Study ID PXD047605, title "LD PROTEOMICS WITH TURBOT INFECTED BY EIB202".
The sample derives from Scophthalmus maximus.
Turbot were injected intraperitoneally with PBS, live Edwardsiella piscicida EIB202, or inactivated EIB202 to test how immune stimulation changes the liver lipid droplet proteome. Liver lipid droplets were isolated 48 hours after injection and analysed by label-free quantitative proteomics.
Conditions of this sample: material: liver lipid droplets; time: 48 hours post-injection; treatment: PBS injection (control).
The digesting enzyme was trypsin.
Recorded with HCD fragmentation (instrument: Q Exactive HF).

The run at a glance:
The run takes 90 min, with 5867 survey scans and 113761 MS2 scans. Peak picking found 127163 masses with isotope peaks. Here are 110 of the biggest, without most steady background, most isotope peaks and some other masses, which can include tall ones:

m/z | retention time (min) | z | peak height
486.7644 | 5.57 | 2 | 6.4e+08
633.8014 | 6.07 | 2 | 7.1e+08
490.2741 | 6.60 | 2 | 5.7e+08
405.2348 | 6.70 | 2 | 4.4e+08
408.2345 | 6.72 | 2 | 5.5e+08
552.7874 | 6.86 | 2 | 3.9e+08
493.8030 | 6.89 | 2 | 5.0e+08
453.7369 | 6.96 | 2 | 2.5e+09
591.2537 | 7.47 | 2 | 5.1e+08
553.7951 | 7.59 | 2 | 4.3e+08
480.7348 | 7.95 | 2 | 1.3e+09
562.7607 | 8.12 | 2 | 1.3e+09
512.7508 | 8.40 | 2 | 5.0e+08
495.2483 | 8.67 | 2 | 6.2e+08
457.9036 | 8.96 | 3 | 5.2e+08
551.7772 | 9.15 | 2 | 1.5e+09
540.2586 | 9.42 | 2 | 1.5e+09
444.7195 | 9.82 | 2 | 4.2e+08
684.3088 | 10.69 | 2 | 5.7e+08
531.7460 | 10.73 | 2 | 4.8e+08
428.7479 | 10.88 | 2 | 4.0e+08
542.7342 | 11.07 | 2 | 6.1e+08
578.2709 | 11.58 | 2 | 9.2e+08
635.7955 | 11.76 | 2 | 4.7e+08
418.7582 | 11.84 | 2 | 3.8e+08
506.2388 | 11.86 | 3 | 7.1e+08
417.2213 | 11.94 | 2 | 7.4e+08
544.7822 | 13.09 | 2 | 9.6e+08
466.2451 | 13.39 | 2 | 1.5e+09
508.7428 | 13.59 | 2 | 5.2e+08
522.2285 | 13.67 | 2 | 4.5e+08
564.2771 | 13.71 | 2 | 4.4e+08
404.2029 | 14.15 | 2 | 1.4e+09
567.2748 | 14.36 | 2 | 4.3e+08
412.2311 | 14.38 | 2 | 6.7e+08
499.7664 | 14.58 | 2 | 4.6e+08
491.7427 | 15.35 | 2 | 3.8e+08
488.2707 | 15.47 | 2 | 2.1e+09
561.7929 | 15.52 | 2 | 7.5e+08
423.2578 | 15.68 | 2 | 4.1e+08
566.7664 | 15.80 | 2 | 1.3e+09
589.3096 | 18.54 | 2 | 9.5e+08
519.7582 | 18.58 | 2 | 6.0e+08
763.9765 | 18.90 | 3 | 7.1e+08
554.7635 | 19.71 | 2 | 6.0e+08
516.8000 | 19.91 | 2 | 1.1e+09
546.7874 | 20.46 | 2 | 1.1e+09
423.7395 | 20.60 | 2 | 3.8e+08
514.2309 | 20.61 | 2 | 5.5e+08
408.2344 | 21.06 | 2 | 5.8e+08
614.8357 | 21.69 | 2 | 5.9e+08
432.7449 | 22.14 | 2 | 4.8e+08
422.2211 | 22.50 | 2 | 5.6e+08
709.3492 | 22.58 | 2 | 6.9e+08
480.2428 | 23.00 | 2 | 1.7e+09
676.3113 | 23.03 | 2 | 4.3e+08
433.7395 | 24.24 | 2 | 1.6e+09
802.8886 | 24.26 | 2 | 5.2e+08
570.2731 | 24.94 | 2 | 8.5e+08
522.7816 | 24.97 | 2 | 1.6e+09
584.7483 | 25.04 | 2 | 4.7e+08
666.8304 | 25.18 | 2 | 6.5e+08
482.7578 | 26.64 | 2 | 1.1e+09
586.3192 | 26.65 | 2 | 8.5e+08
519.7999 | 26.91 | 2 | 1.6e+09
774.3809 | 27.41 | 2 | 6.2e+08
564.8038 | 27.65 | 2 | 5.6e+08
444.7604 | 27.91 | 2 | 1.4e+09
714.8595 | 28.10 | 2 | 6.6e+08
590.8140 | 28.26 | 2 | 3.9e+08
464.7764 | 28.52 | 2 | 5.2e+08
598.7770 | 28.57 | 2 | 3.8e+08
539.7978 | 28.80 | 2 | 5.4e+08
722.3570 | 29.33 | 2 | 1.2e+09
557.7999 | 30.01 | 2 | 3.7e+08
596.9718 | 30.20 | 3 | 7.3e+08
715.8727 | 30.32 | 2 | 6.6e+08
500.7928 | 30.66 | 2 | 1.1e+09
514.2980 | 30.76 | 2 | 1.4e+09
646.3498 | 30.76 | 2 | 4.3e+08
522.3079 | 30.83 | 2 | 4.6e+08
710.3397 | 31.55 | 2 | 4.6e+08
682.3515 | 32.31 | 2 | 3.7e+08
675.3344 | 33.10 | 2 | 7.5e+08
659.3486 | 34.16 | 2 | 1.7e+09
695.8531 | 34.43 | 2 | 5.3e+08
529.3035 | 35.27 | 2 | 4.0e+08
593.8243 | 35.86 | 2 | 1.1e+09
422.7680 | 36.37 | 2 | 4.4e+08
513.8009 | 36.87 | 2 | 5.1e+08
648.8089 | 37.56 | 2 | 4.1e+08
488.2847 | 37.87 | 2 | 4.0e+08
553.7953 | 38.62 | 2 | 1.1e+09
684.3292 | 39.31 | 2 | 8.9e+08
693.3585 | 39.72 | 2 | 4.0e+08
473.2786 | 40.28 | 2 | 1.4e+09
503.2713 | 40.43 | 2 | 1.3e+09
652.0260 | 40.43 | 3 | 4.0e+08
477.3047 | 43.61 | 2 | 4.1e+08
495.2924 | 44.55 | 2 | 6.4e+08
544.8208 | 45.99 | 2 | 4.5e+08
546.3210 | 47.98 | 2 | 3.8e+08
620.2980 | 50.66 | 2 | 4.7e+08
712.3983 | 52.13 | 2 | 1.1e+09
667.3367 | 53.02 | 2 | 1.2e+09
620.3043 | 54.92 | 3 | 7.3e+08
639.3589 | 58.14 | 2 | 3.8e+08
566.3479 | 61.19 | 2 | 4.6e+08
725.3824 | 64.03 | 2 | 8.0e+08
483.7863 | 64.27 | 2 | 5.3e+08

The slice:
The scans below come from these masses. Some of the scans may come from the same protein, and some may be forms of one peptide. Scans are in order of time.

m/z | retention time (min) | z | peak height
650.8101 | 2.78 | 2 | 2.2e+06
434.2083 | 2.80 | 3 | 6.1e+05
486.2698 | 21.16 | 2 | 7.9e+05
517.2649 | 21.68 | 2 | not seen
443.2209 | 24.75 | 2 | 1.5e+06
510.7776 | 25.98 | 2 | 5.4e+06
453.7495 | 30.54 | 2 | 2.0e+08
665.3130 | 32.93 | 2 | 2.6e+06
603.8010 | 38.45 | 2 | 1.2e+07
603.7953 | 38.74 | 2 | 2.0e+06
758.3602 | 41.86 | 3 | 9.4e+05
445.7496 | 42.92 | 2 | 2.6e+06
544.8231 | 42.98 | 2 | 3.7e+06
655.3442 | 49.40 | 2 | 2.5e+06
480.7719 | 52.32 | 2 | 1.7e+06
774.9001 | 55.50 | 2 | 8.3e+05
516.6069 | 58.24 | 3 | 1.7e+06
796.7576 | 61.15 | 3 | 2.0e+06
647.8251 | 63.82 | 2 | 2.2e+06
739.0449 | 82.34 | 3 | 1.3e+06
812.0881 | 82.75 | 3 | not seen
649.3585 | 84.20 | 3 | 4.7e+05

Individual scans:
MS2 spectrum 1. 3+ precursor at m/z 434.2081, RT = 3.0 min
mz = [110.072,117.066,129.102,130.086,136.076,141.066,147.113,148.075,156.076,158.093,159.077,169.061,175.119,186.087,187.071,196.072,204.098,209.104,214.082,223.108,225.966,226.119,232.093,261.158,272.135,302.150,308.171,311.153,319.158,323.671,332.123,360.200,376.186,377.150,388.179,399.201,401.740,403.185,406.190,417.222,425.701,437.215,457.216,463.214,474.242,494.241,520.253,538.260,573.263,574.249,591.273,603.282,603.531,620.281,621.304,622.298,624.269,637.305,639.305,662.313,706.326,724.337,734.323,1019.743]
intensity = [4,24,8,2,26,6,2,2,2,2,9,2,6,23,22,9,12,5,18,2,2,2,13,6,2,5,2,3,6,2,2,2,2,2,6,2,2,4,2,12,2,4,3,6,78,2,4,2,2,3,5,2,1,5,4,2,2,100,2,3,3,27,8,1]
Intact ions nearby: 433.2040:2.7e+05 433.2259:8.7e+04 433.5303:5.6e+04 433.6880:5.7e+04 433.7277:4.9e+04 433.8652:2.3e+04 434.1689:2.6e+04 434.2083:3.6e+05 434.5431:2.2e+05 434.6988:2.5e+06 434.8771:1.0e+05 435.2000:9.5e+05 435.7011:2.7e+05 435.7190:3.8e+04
Marked peaks: Imm-H = 110.07, y1-H2O = 129.10, y1-NH3 = 130.09, y1 = 147.11, b2 = 209.10, y4-H2O++ = 223.11, y2 = 261.16, b3 = 308.17, b6-H2O++ = 311.15, y3 = 376.19, b4 = 437.22, y4 = 463.21, b5-H2O = 520.25, b5 = 538.26, y5-H2O = 573.26, y5-NH3 = 574.25, y5 = 591.27, b6-H2O = 621.30, b6 = 639.31, y6 = 662.31
Interpretation: HAVETTAQSDNK
Match confidence: high

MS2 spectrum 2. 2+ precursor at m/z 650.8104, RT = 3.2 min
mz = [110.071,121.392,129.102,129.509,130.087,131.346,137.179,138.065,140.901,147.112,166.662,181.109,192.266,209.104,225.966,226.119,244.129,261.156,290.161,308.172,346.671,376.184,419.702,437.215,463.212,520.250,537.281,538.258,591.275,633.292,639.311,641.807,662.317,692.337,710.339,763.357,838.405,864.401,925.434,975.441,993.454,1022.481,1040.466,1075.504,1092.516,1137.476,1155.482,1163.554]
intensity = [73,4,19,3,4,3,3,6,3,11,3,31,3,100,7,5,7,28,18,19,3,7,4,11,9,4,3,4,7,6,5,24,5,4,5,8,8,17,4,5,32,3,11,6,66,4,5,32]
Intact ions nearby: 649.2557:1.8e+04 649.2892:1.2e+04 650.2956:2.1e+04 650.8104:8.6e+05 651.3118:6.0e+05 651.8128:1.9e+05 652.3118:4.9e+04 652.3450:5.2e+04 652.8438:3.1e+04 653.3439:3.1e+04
Same neutral mass as scan 1, in a different charge state and at about the same time. Shared peaks include that scan's b5, b6, y1, y2, y3, y4, y5 and y6.
Marked peaks: Imm-H = 110.07, y1-H2O = 129.10, y1-NH3 = 130.09, y1 = 147.11, a2 = 181.11, b2 = 209.10, y2-NH3 = 244.13, y2 = 261.16, b3-H2O = 290.16, b3 = 308.17, b7-H2O++ = 346.67, y3 = 376.18, b8++ = 419.70, b4 = 437.22, y4 = 463.21, b5-H2O = 520.25, b5 = 538.26, y5 = 591.28, b6 = 639.31, p-H2O++ = 641.81, y6 = 662.32, b7-H2O = 692.34, b7 = 710.34, y7 = 763.36, b8 = 838.41, y8 = 864.40, b9 = 925.43, y9-H2O = 975.44, y9 = 993.45, b10 = 1040.47, y10-NH3 = 1075.50, y10 = 1092.52, b11-NH3 = 1137.48, y11 = 1163.55
Interpretation: HAVETTAQSDNK
Match confidence: very high

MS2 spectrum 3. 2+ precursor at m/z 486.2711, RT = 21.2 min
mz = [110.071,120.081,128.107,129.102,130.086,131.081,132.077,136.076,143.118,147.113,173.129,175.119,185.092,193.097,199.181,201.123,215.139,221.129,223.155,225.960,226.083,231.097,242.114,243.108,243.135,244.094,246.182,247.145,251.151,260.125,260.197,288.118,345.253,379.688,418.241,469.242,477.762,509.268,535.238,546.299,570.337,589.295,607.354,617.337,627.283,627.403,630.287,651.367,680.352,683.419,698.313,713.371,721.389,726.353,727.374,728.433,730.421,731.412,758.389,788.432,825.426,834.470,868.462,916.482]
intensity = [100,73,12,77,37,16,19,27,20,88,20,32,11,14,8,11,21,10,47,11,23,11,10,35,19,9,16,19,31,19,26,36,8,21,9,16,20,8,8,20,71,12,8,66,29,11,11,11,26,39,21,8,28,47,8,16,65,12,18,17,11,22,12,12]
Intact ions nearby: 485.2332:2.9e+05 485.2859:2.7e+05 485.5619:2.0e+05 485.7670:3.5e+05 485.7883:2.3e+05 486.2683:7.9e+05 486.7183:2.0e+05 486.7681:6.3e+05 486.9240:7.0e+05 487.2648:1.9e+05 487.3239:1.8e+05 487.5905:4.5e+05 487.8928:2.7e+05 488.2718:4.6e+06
Marked peaks: Imm-H = 110.07, Imm-F = 120.08, y1-H2O = 129.10, y1-NH3 = 130.09, y1 = 147.11, a2 = 223.16, y2 = 246.18, b2 = 251.15, y3 = 345.25, p-NH3++ = 477.76, y5 = 607.35, b5 = 627.28, y6 = 721.39, b6 = 726.35, b7 = 825.43, y7 = 834.47
Interpretation: HINFDVVK
Match confidence: very high

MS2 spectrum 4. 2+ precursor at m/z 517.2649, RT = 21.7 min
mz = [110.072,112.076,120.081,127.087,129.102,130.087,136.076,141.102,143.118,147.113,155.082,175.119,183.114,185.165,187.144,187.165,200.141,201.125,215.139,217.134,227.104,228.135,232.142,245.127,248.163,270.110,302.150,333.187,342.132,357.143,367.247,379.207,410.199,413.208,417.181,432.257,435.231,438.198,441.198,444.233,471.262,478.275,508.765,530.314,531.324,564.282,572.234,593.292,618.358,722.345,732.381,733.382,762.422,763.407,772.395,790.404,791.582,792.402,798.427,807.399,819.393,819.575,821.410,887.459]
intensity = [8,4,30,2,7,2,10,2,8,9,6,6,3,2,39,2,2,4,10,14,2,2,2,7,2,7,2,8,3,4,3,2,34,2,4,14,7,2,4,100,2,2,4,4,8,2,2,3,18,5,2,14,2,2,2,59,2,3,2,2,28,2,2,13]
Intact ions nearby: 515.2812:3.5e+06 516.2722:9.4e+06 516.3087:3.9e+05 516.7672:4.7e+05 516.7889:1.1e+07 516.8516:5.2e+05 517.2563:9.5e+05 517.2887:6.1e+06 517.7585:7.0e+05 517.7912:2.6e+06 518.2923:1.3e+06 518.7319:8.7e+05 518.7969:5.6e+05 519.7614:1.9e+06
Marked peaks: y1-H2O = 129.10, y1-NH3 = 130.09, y1 = 147.11, a2 = 187.14, b2 = 215.14, y2 = 248.16, int PED = 342.13, y3 = 379.21, y7++ = 410.20, int PEDV = 441.20, y4 = 478.28, y5 = 593.29, y6 = 722.35, y7 = 819.39
Interpretation: TLPEDVMTK
Match confidence: very high

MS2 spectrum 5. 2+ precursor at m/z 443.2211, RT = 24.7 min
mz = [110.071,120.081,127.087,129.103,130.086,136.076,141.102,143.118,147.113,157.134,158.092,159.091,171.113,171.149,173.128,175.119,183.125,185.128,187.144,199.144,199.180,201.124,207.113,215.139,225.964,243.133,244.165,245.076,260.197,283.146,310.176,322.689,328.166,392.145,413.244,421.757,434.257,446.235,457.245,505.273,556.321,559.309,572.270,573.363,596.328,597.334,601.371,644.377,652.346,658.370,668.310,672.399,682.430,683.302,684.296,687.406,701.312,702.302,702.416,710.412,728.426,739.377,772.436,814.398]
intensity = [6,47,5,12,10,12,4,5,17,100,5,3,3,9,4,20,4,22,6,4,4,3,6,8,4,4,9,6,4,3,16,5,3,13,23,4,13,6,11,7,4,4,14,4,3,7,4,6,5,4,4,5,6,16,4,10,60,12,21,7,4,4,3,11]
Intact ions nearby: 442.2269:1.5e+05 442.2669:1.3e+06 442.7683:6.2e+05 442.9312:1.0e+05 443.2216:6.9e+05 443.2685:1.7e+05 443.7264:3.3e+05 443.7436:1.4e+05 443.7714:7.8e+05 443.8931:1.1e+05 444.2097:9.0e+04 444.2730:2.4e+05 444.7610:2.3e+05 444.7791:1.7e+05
Marked peaks: Imm-F = 120.08, y1-H2O = 129.10, y1-NH3 = 130.09, Imm-Y = 136.08, y1 = 147.11, a2 = 157.13, b2 = 185.13, int LE-CO = 215.14, int LE = 243.13, int ED = 245.08, y2 = 310.18, int EDF = 392.15, y3 = 457.25, y4 = 572.27, y5-H2O = 683.30, y5 = 701.31, y6 = 814.40
Interpretation: ALEDFYK
Match confidence: very high

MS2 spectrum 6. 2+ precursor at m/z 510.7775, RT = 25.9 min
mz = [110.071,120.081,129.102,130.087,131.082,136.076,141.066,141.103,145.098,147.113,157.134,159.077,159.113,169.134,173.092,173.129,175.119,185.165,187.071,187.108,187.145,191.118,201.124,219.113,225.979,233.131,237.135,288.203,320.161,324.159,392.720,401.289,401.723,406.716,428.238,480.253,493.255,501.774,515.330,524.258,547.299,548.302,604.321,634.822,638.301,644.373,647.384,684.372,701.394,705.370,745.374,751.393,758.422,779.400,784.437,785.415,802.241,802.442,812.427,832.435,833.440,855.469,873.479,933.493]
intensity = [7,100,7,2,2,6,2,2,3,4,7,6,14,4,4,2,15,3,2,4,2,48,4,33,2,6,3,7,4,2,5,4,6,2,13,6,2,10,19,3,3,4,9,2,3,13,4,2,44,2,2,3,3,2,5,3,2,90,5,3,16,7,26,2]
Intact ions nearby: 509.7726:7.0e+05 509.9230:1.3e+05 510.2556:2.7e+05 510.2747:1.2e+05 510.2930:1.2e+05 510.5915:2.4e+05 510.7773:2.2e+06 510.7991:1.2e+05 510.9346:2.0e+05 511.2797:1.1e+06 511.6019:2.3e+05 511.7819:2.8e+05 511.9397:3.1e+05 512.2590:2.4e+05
Marked peaks: Imm-F = 120.08, int TG-CO = 131.08, int TG-H2O = 141.07, int AT-CO = 145.10, int TG = 159.08, int AT = 173.09, y1 = 175.12, int GE = 187.07, a2 = 191.12, b2 = 219.11, y2 = 288.20, b3 = 320.16, y7-H2O++ = 392.72, y3 = 401.29, y7++ = 401.72, y8-H2O++ = 428.24, p-H2O++ = 501.77, y4 = 515.33, y5 = 644.37, y6-NH3 = 684.37, y6 = 701.39, y7-H2O = 784.44, y7-NH3 = 785.42, y7 = 802.44, y8-H2O = 855.47, y8 = 873.48
Interpretation: FATGENILR
Match confidence: very high

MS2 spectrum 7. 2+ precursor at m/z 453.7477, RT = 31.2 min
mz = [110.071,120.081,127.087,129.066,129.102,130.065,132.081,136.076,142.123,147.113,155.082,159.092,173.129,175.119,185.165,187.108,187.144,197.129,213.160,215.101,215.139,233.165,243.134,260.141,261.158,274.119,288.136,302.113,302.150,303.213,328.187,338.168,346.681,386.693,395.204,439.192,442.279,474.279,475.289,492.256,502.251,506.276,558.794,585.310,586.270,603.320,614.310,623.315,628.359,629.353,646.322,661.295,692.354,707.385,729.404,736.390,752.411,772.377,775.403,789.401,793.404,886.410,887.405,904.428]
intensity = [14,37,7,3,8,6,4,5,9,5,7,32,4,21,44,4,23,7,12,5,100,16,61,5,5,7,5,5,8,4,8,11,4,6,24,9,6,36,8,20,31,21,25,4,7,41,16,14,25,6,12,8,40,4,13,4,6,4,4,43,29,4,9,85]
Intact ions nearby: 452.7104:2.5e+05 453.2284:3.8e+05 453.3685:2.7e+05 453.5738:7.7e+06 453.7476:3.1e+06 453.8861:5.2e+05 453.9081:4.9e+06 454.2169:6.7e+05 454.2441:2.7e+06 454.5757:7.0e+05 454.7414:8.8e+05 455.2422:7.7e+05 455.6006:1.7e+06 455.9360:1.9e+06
Marked peaks: Imm-W = 159.09, y1 = 175.12, a2 = 187.14, b2-H2O = 197.13, b2 = 215.14, y5-NH3++ = 338.17, y5++ = 346.68, y4-CH4SO = 442.28, y4 = 506.28, y5-CH4SO = 628.36, y5 = 692.35, y6-CH4SO = 729.40, y6 = 793.40
Interpretation: ITWAM[Oxidation]IR
Match confidence: very high
Likely also present: IELVDWEGNKR [z=3] - b2 = 243.13, y2 = 303.21, y4 = 474.28, y5 = 603.32, y6 = 789.40, y7 = 904.43

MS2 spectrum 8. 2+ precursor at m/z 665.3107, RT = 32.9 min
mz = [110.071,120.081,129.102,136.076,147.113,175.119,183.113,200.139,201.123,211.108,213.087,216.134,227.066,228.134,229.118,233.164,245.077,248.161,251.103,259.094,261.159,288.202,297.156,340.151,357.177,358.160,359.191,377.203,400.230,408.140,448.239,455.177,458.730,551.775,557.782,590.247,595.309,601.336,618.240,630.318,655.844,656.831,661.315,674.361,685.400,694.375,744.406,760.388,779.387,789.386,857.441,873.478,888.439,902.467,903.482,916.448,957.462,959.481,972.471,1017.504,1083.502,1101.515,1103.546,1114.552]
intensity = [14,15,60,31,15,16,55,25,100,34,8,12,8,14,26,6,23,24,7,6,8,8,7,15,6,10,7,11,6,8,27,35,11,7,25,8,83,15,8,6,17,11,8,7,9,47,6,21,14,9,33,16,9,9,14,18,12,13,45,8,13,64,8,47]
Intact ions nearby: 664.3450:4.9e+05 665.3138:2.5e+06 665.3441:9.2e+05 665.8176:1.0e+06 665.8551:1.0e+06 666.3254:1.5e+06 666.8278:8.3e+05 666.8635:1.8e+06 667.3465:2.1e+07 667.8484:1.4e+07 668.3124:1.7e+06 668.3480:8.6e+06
Marked peaks: Imm-F = 120.08, y1-H2O = 129.10, Imm-Y = 136.08, y1 = 147.11, a2 = 201.12, b2-H2O = 211.11, int ED-H2O = 227.07, b2 = 229.12, int ED = 245.08, y2 = 248.16, b3-H2O = 340.15, b3 = 358.16, y3-H2O = 359.19, y3 = 377.20, int EDY = 408.14, y4 = 448.24, b4-H2O = 455.18, y5 = 595.31, b5-H2O = 618.24, y6 = 694.38, y7 = 857.44, y8 = 972.47, y9-H2O = 1083.50, y9 = 1101.52
Interpretation: EVEDYVFAETK
Match confidence: high

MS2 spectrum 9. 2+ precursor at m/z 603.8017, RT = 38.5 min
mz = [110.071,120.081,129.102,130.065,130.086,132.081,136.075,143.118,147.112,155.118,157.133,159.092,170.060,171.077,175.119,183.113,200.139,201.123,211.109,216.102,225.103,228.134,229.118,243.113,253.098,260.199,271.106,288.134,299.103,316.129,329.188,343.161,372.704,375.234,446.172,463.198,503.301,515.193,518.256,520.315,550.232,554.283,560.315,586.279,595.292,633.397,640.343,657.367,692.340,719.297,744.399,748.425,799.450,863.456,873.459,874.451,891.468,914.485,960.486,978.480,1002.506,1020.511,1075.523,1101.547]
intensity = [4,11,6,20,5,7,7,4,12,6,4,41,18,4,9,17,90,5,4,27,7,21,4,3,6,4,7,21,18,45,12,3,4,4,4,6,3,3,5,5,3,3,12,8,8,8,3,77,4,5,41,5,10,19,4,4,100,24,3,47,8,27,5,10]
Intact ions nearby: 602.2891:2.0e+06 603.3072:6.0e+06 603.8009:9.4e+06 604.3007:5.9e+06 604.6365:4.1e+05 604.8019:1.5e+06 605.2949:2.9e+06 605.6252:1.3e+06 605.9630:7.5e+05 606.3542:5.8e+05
Marked peaks: Imm-F = 120.08, Imm-W = 159.09, y1 = 175.12, int SL-H2O = 183.11, int SL = 201.12, a2 = 288.13, b2 = 316.13, y6++ = 329.19, y7++ = 372.70, y3 = 375.23, b3 = 463.20, b4 = 550.23, y5 = 560.32, p-NH3++ = 595.29, y6-NH3 = 640.34, y6 = 657.37, y7 = 744.40, y8-H2O = 873.46, y8 = 891.47, y9-H2O = 1002.51, y9 = 1020.51
Interpretation: WEFSPGQSLR
Match confidence: very high

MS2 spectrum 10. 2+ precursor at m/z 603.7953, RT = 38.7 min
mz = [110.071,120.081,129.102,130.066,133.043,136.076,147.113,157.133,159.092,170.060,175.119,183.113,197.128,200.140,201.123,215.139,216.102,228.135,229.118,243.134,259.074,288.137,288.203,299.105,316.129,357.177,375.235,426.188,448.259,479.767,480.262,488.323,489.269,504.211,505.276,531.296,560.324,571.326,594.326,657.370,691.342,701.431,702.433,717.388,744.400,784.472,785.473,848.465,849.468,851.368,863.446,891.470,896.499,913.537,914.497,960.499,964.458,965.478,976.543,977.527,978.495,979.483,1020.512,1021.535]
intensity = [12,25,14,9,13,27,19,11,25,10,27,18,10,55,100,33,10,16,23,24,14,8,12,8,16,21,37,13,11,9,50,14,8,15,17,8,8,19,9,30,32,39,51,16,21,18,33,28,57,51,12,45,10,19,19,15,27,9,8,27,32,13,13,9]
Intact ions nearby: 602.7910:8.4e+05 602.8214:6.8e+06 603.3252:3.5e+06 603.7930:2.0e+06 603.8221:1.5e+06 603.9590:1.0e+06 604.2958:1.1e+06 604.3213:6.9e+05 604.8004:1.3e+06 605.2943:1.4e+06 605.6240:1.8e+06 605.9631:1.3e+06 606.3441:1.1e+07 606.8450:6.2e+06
The same precursor as scan 9 and at about the same time. Recurring here: scan 9's b2, y1, y3, y6, y7, y8 and y9.
Marked peaks: Imm-F = 120.08, Imm-W = 159.09, y1 = 175.12, a2 = 288.14, y2 = 288.20, b2 = 316.13, y3 = 375.24, y6 = 657.37, y7 = 744.40, y8 = 891.47, y9 = 1020.51
Interpretation: WEFSPGQSLR
Match confidence: high
Likely also present: DLQM[Oxidation]VNISLR [z=2] - b2 = 229.12, b3 = 357.18, y4 = 488.32, b4 = 504.21, y6 = 701.43, y7 = 848.47

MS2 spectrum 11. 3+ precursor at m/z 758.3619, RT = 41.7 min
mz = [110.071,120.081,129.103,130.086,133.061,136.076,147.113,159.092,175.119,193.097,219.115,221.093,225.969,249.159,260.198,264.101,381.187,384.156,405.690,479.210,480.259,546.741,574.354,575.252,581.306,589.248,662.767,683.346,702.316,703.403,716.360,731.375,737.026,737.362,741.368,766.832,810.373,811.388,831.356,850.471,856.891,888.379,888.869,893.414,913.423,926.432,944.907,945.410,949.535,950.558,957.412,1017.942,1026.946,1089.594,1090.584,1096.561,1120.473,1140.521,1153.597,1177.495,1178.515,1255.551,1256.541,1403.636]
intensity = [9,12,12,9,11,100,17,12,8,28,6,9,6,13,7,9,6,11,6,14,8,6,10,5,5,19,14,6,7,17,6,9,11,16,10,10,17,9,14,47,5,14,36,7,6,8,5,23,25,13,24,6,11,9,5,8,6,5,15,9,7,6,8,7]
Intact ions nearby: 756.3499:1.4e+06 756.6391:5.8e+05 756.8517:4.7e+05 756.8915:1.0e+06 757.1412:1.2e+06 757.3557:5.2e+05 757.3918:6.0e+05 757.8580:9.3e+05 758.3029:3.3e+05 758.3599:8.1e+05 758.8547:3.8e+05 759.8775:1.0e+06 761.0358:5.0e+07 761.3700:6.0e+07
Marked peaks: Imm-H = 110.07, Imm-F = 120.08, a2 = 129.10, y1-NH3 = 130.09, Imm-Y = 136.08, y1 = 147.11, int YG-CO = 193.10, int YG = 221.09, y2 = 260.20, b4 = 381.19, b9++ = 405.69, b10++ = 479.21, b5 = 480.26, y5 = 574.35, b6 = 581.31, b12++ = 589.25, b13++ = 662.77, y6 = 703.40, p-CH4SO+++ = 737.03, p-CH4SO+++ 13C = 737.36, b9 = 810.37, y7 = 850.47, b10-CH4SO = 893.41, y8 = 949.54, b10 = 957.41, y10-CH4SO = 1089.59, y9 = 1096.56, b11 = 1120.47, y10 = 1153.60, b12 = 1177.50
Interpretation: VGSHVTGGDM[Oxidation]YGM[Oxidation]VFENSLIK
Match confidence: high

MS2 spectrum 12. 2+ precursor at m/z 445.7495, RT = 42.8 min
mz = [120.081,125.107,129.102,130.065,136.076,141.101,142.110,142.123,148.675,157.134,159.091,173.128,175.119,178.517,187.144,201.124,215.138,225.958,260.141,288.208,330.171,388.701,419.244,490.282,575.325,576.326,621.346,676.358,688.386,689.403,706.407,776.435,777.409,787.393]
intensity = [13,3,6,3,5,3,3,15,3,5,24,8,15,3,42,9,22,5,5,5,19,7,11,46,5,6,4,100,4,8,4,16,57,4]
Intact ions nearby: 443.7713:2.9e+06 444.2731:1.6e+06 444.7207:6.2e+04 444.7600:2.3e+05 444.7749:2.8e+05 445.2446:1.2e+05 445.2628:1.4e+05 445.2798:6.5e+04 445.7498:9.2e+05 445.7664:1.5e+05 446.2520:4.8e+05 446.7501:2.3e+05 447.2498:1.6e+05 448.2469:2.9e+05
Relative to scan 7, this peptide measures about 16.00 Da lighter. Recurring here: that scan's b2 and y1. Moved by the same mass: scan 7's y4 to 490.28, y5 to 676.36, y6 to 777.41.
Marked peaks: Imm-W = 159.09, y1 = 175.12, a2 = 187.14, b2 = 215.14, y2 = 288.21, y5-NH3++ = 330.17, y3 = 419.24, y4 = 490.28, y5 = 676.36, y6 = 777.41
Interpretation: ITWAMIR
Match confidence: very high

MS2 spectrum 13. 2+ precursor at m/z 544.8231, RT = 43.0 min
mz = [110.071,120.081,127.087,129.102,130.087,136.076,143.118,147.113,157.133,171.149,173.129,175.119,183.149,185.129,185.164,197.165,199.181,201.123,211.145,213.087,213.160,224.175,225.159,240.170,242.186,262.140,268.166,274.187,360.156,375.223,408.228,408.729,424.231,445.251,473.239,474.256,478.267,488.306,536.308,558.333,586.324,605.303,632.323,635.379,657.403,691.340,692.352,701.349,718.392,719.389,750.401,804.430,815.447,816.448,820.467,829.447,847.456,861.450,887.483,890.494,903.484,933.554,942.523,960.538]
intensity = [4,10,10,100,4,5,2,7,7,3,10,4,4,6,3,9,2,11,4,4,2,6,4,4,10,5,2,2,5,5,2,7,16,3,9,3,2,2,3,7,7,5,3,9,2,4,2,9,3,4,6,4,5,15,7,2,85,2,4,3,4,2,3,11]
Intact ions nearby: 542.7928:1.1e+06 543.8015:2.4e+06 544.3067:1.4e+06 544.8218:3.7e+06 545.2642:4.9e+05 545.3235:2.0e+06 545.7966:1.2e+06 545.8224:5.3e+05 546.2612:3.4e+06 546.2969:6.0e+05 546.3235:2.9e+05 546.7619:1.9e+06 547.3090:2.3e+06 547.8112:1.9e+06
Marked peaks: Imm-F = 120.08, y1-H2O = 129.10, y1-NH3 = 130.09, y1 = 147.11, b2-H2O = 224.18, b2-NH3 = 225.16, b2 = 242.19, y2 = 262.14, int PDF = 360.16, y3 = 375.22, y7++ = 424.23, int LPDF = 473.24, y4 = 488.31, p-NH3++ = 536.31, int PDFLL = 586.32, y5 = 635.38, int PDFLLD = 701.35, y6 = 750.40, y7-H2O = 829.45, y7 = 847.46, b8 = 942.52, y8 = 960.54
Interpretation: KLPDFLLDK
Match confidence: very high

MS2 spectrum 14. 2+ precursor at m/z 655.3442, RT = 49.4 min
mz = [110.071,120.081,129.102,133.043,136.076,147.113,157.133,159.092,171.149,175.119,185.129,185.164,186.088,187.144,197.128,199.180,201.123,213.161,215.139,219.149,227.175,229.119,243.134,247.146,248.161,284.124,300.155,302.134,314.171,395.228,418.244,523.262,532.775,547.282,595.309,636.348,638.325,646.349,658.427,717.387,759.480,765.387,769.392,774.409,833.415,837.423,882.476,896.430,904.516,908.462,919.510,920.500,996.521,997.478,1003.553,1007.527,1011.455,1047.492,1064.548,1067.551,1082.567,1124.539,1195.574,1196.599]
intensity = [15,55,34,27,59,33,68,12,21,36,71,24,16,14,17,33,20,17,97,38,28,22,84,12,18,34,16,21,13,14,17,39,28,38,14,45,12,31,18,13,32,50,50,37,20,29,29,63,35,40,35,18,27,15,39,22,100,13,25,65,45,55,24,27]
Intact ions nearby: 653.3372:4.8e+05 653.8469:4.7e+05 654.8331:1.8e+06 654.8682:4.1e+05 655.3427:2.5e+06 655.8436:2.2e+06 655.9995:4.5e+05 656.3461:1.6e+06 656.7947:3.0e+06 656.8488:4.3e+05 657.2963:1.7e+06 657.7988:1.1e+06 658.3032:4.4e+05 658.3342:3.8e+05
Marked peaks: Imm-F = 120.08, y1-H2O = 129.10, y1 = 147.11, a2 = 215.14, b2 = 243.13, y2 = 248.16, b3 = 314.17, y3 = 395.23, y6 = 769.39, y7 = 882.48, y8 = 996.52, y9-CH4SO = 1003.55, y9 = 1067.55, y10 = 1196.60
Interpretation: LEANLNM[Oxidation]LFTK
Match confidence: very high
Likely also present: LALDMEINAYR [z=2] - y1 = 175.12, b2 = 185.13, y4 = 523.26, y5 = 636.35, y6 = 765.39, y7 = 896.43, y8 = 1011.46, y9 = 1124.54, y10 = 1195.57

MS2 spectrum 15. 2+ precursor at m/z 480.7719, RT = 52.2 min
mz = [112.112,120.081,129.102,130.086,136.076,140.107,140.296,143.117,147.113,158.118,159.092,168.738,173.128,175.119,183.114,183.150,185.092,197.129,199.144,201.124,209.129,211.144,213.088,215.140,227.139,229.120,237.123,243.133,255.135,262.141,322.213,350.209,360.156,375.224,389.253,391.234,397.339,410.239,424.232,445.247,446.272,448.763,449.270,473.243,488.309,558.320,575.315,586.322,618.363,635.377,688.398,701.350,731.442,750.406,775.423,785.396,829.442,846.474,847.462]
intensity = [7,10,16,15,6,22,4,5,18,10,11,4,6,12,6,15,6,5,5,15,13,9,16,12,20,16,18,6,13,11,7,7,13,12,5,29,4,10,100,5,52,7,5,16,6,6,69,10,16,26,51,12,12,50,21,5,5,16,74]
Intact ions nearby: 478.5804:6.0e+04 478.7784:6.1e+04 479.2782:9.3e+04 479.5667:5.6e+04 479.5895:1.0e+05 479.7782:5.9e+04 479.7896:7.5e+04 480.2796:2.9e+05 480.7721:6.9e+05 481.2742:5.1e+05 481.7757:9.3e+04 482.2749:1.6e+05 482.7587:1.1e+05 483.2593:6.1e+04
Relative to scan 13, this peptide measures about 128.10 Da lighter. Shared peaks include that scan's y1, y2, y3, y4, y5, y6, y7 and y7++.
Marked peaks: Imm-F = 120.08, y1-H2O = 129.10, y1-NH3 = 130.09, y1 = 147.11, a2 = 183.15, b2 = 211.14, y2 = 262.14, int PDF = 360.16, y3 = 375.22, y7++ = 424.23, a4 = 445.25, b4 = 473.24, y4 = 488.31, b5 = 586.32, y5 = 635.38, int PDFLLD = 701.35, y6 = 750.41, y7-H2O = 829.44, y7 = 847.46
Interpretation: LPDFLLDK
Match confidence: very high

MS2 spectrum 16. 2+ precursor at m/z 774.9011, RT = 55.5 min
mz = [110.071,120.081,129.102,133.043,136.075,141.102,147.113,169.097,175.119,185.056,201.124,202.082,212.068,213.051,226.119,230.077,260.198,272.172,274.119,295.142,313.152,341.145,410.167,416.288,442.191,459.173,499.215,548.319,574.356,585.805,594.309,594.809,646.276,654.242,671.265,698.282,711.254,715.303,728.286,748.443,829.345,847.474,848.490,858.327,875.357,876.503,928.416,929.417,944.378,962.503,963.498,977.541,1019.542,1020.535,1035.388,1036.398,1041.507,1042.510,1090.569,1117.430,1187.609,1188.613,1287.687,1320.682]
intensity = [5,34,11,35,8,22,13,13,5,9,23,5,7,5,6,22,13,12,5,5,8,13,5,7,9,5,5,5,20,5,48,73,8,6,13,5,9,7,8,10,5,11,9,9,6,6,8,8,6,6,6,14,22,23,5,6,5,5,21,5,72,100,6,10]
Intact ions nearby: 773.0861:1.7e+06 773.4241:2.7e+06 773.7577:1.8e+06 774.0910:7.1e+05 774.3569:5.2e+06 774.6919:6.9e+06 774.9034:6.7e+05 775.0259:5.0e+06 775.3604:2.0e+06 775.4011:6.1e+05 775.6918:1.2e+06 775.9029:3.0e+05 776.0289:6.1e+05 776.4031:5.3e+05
Marked peaks: Imm-Y = 136.08, y1 = 175.12, a2 = 201.12, y2 = 272.17, b4 = 459.17, y4 = 548.32, y6 = 748.44, y7 = 876.50, y8 = 977.54, y11 = 1320.68
Interpretation: DIN[Deamidated]DITQSIYIPR
Match confidence: high

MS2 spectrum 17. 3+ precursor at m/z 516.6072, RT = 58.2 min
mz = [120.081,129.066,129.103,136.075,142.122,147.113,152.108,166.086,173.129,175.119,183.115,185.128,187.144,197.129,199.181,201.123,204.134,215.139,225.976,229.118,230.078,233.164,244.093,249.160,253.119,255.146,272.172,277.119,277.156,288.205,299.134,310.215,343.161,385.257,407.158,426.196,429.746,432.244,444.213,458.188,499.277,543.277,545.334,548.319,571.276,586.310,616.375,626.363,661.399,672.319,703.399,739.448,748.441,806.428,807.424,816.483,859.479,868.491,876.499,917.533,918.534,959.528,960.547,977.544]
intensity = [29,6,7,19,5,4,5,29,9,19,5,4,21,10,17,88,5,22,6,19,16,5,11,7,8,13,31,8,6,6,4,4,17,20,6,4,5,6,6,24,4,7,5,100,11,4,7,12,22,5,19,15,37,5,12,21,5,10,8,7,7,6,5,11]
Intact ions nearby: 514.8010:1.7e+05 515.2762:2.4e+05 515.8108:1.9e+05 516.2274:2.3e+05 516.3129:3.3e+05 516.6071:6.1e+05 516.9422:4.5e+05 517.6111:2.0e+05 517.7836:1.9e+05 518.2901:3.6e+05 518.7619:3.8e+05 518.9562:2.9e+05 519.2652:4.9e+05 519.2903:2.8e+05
Against scan 16, this peptide measures about 0.99 Da lighter. Shared peaks include scan 16's y1, y2, y4, y6, y7 and y8. Shifted by that mass: that scan's b4 to 458.19.
Marked peaks: Imm-Y = 136.08, y1 = 175.12, a2 = 201.12, b2 = 229.12, int ND = 230.08, int IY-CO = 249.16, y2-NH3 = 255.15, y2 = 272.17, int IY = 277.16, b3 = 343.16, y3 = 385.26, y7-H2O++ = 429.75, int NDIT = 444.21, b4 = 458.19, a5 = 543.28, y4 = 548.32, b5 = 571.28, y5 = 661.40, b6 = 672.32, y6 = 748.44, y7-NH3 = 859.48, y7 = 876.50, y8-H2O = 959.53, y8 = 977.54
Interpretation: DINDITQSIYIPR
Match confidence: very high
Likely also present: LTLSALLDGK [z=2] - y1 = 147.11, y2 = 204.13, b2 = 215.14, y4 = 432.24, y5 = 545.33, y7 = 703.40, y8 = 816.48, y9 = 917.53

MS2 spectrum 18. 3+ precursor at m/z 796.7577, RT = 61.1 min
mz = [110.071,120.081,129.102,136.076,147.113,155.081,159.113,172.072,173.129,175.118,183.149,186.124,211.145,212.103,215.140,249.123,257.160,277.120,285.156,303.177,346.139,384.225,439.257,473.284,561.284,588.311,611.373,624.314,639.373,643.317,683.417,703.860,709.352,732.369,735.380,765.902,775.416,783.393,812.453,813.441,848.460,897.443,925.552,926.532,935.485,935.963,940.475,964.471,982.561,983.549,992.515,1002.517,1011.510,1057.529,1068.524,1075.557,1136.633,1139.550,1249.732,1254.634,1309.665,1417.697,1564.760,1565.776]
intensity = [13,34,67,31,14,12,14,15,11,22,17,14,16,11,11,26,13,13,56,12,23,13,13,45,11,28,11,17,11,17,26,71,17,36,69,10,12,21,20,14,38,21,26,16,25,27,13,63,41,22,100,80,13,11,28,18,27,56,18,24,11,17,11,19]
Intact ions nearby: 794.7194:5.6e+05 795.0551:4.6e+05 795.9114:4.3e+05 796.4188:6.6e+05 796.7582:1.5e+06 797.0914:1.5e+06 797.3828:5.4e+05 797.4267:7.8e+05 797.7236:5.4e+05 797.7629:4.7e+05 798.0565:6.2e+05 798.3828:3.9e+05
Marked peaks: Imm-F = 120.08, int GP = 155.08, y1 = 175.12, int PL-CO = 183.15, int GK = 186.12, int PL = 211.15, int GPG = 212.10, y2 = 303.18, b4 = 384.23, y4 = 473.28, y10-H2O++ = 561.28, y5 = 588.31, int PLSVEL = 639.37, b7 = 683.42, y13++ = 703.86, y14++ = 732.37, y6 = 735.38, b8 = 812.45, y7 = 848.46, b9 = 925.55, y8 = 935.49, b10 = 982.56, y9 = 992.52, y10-CH4SO = 1075.56, b12 = 1136.63, y10 = 1139.55, b13 = 1249.73, y12 = 1309.67
Interpretation: TGKPLSVELGPGIM[Oxidation]GSIFDGIQR
Match confidence: very high

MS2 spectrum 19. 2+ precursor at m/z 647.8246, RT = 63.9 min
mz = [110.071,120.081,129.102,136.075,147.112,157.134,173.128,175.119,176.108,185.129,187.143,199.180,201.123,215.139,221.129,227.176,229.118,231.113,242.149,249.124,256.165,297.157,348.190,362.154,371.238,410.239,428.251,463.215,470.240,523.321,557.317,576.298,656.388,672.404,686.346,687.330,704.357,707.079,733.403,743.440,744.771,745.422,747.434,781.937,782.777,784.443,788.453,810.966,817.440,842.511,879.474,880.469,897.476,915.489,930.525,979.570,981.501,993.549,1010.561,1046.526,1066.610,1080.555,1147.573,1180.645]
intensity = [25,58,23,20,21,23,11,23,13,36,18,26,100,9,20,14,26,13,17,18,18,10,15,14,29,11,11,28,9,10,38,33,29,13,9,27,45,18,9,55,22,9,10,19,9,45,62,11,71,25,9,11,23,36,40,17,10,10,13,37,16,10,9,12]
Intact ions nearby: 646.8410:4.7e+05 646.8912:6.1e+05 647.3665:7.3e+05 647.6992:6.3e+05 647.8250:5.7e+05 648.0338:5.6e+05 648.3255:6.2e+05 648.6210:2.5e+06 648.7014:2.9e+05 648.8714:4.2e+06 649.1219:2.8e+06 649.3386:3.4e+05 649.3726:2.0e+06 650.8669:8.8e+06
Marked peaks: Imm-F = 120.08, y1 = 175.12, a2 = 221.13, b2-H2O = 231.11, b2 = 249.12, b3-H2O = 362.15, y3 = 371.24, y4 = 557.32, y5 = 656.39, y6 = 784.44, y7 = 915.49, y8 = 1046.53, y9 = 1147.57
Interpretation: FTMMQVWPVR
Match confidence: very high
Likely also present: IAAATIGNANILLQIDNSK [z=3] - y1 = 147.11, b2 = 185.13, b3 = 256.17, b5 = 428.25, y4 = 463.22, y5 = 576.30, y6 = 704.36, y7 = 817.44, b10 = 897.48, y8 = 930.53, b11 = 1010.56

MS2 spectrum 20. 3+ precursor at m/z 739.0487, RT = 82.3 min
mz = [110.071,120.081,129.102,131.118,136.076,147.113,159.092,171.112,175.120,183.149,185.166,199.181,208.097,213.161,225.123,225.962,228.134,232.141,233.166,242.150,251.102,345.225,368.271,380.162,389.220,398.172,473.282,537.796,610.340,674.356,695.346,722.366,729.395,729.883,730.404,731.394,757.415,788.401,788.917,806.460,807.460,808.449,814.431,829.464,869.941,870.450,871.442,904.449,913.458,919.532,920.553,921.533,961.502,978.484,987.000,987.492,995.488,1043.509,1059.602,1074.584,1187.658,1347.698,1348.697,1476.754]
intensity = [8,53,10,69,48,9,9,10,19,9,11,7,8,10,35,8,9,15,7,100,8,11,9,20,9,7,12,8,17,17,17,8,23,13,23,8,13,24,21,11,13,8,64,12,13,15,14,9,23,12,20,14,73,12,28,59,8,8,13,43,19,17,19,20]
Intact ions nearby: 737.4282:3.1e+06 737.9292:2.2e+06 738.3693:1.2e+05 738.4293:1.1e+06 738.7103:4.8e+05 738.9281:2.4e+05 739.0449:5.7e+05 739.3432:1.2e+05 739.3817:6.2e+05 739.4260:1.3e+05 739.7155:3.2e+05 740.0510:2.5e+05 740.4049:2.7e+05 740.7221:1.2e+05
Marked peaks: Imm-H = 110.07, Imm-F = 120.08, Imm-Y = 136.08, int LG = 171.11, y1 = 175.12, b2-NH3 = 225.12, y2 = 232.14, b2 = 242.15, int SY = 251.10, y3 = 345.23, int FSY-H2O = 380.16, b3 = 389.22, int FSY = 398.17, y4 = 473.28, y9++ = 537.80, y5 = 610.34, y11++ = 674.36, y6 = 757.42, y13++ = 788.40, y7 = 814.43, y14++ = 869.94, y14++ 13C = 870.45, y15-H2O++ = 904.45, y15++ = 913.46, y8 = 961.50, y16-NH3++ = 978.48, y16++ = 987.00, y9 = 1074.58, y10 = 1187.66, y11 = 1347.70, y11 13C = 1348.70, y12 = 1476.75
Interpretation: LQFSYVEC[Carbamidomethyl]LLFGFHQLGR with an M+1 precursor
Match confidence: very high

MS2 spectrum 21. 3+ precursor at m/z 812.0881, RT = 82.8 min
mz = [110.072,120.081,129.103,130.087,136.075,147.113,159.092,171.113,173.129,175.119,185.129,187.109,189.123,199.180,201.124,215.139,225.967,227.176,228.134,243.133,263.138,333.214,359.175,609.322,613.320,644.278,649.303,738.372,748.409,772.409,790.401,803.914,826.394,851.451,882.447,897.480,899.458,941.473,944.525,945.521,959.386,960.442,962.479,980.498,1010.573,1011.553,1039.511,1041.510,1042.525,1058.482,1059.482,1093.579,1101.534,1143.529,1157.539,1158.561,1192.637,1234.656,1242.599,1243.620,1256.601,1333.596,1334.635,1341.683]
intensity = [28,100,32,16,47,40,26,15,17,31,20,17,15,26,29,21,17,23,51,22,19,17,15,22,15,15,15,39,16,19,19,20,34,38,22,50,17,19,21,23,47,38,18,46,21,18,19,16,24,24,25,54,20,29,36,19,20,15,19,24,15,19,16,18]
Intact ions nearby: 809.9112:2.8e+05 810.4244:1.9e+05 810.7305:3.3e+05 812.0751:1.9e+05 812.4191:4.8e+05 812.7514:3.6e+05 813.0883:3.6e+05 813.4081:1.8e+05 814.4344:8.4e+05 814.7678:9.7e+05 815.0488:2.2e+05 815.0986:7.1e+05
Marked peaks: Imm-F = 120.08, y1-H2O = 129.10, y1-NH3 = 130.09, Imm-Y = 136.08, y1 = 147.11, b2 = 185.13, y3 = 333.21, y5 = 609.32, y6 = 738.37, y7 = 851.45, b9 = 941.47, y8-H2O = 962.48, y8 = 980.50, y9 = 1093.58, b11 = 1143.53, y10 = 1192.64, b12 = 1242.60, b13 = 1341.68
Interpretation: LAPPGNYDISDVVLELEFESVK
Match confidence: very high

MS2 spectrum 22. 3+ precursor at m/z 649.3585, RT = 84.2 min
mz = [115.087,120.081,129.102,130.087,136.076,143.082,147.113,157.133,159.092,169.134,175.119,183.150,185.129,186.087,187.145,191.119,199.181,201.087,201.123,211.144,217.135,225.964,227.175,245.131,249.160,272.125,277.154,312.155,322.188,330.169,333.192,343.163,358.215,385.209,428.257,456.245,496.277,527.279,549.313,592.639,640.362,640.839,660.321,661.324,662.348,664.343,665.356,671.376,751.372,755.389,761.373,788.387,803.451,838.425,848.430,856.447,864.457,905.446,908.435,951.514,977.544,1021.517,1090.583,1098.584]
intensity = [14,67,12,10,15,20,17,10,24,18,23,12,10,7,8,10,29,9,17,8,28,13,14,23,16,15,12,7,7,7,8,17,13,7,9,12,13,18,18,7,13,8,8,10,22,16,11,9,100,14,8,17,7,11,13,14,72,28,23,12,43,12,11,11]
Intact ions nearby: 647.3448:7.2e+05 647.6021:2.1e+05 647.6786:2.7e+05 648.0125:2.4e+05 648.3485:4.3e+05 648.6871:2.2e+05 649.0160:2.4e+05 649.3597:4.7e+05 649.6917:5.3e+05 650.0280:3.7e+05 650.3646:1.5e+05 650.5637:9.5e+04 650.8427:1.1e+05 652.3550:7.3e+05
Marked peaks: a2 = 115.09, Imm-F = 120.08, b2 = 143.08, int AL-CO = 157.13, y1 = 175.12, int AL = 185.13, int LL-CO = 199.18, int AE = 201.09, int IS = 201.12, int LL = 227.18, b3 = 272.13, int IDT-H2O = 312.16, y2 = 322.19, int IDT = 330.17, b4 = 343.16, int AEAL = 385.21, b5 = 456.25, b6 = 527.28, y4 = 549.31, b7 = 640.36, y5 = 664.34, y6 = 751.37, b8 = 755.39, b9-H2O = 838.43, b9 = 856.45, y7 = 864.46, b10-H2O = 951.51, y8 = 977.54
Interpretation: AAEALAIDTLLISDNLFR
Match confidence: very high

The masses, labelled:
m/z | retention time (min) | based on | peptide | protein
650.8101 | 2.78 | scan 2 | HAVETTAQSDNK | H(+)-transporting two-sector ATPase (A0A2U9B845)
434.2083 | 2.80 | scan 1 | HAVETTAQSDNK | H(+)-transporting two-sector ATPase (A0A2U9B845)
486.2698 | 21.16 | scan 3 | HINFDVVK | pelo
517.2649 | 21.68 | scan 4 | TLPEDVMTK | API5
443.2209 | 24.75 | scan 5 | ALEDFYK | pelo
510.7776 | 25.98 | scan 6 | FATGENILR | API5
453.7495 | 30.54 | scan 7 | ITWAM[Oxidation]IR | H(+)-transporting two-sector ATPase (A0A2U9B845)
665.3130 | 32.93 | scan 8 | EVEDYVFAETK | API5
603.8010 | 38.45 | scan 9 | WEFSPGQSLR | H(+)-transporting two-sector ATPase (A0A2U9B845)
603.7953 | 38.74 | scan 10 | WEFSPGQSLR | H(+)-transporting two-sector ATPase (A0A2U9B845)
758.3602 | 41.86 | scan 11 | VGSHVTGGDM[Oxidation]YGM[Oxidation]VFENSLIK | H(+)-transporting two-sector ATPase (A0A2U9B845)
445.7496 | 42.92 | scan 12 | ITWAMIR | H(+)-transporting two-sector ATPase (A0A2U9B845)
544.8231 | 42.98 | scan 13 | KLPDFLLDK | API5
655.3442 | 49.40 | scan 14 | LEANLNM[Oxidation]LFTK | API5
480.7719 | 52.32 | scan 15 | LPDFLLDK | API5
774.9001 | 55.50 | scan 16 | DIN[Deamidated]DITQSIYIPR | H(+)-transporting two-sector ATPase (A0A2U9B845)
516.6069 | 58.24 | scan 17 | DINDITQSIYIPR | H(+)-transporting two-sector ATPase (A0A2U9B845)
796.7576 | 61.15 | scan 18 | TGKPLSVELGPGIM[Oxidation]GSIFDGIQR | H(+)-transporting two-sector ATPase (A0A2U9B845)
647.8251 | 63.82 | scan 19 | FTMMQVWPVR | H(+)-transporting two-sector ATPase (A0A2U9B845)
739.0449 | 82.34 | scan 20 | LQFSYVEC[Carbamidomethyl]LLFGFHQLGR with an M+1 precursor | API5
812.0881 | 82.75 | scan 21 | LAPPGNYDISDVVLELEFESVK | H(+)-transporting two-sector ATPase (A0A2U9B845)
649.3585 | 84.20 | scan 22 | AAEALAIDTLLISDNLFR | pelo

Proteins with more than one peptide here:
- Scans 1, 2, 7, 9, 10, 11, 12, 16, 17, 18, 19 and 21: 8 peptides of H(+)-transporting two-sector ATPase (SMAX5B_004212, A0A2U9B845). These scans cover residues 542-564, 568-580, 593-623, 639-660, 663-672 and 1013-1031 of its 1077 residues.
- Scans 3, 5 and 22: 3 peptides of Protein pelota homolog (pelo, A0A2U9CMA9). These scans cover residues 196-203, 277-283 and 302-319 of its 385 residues.
- Scans 4, 6, 8, 13, 14, 15 and 20: 7 peptides of Apoptosis inhibitor 5 (API5, A0A6A4TE22). These scans cover residues 90-98, 162-181, 304-314 and 339-365 of its 532 residues.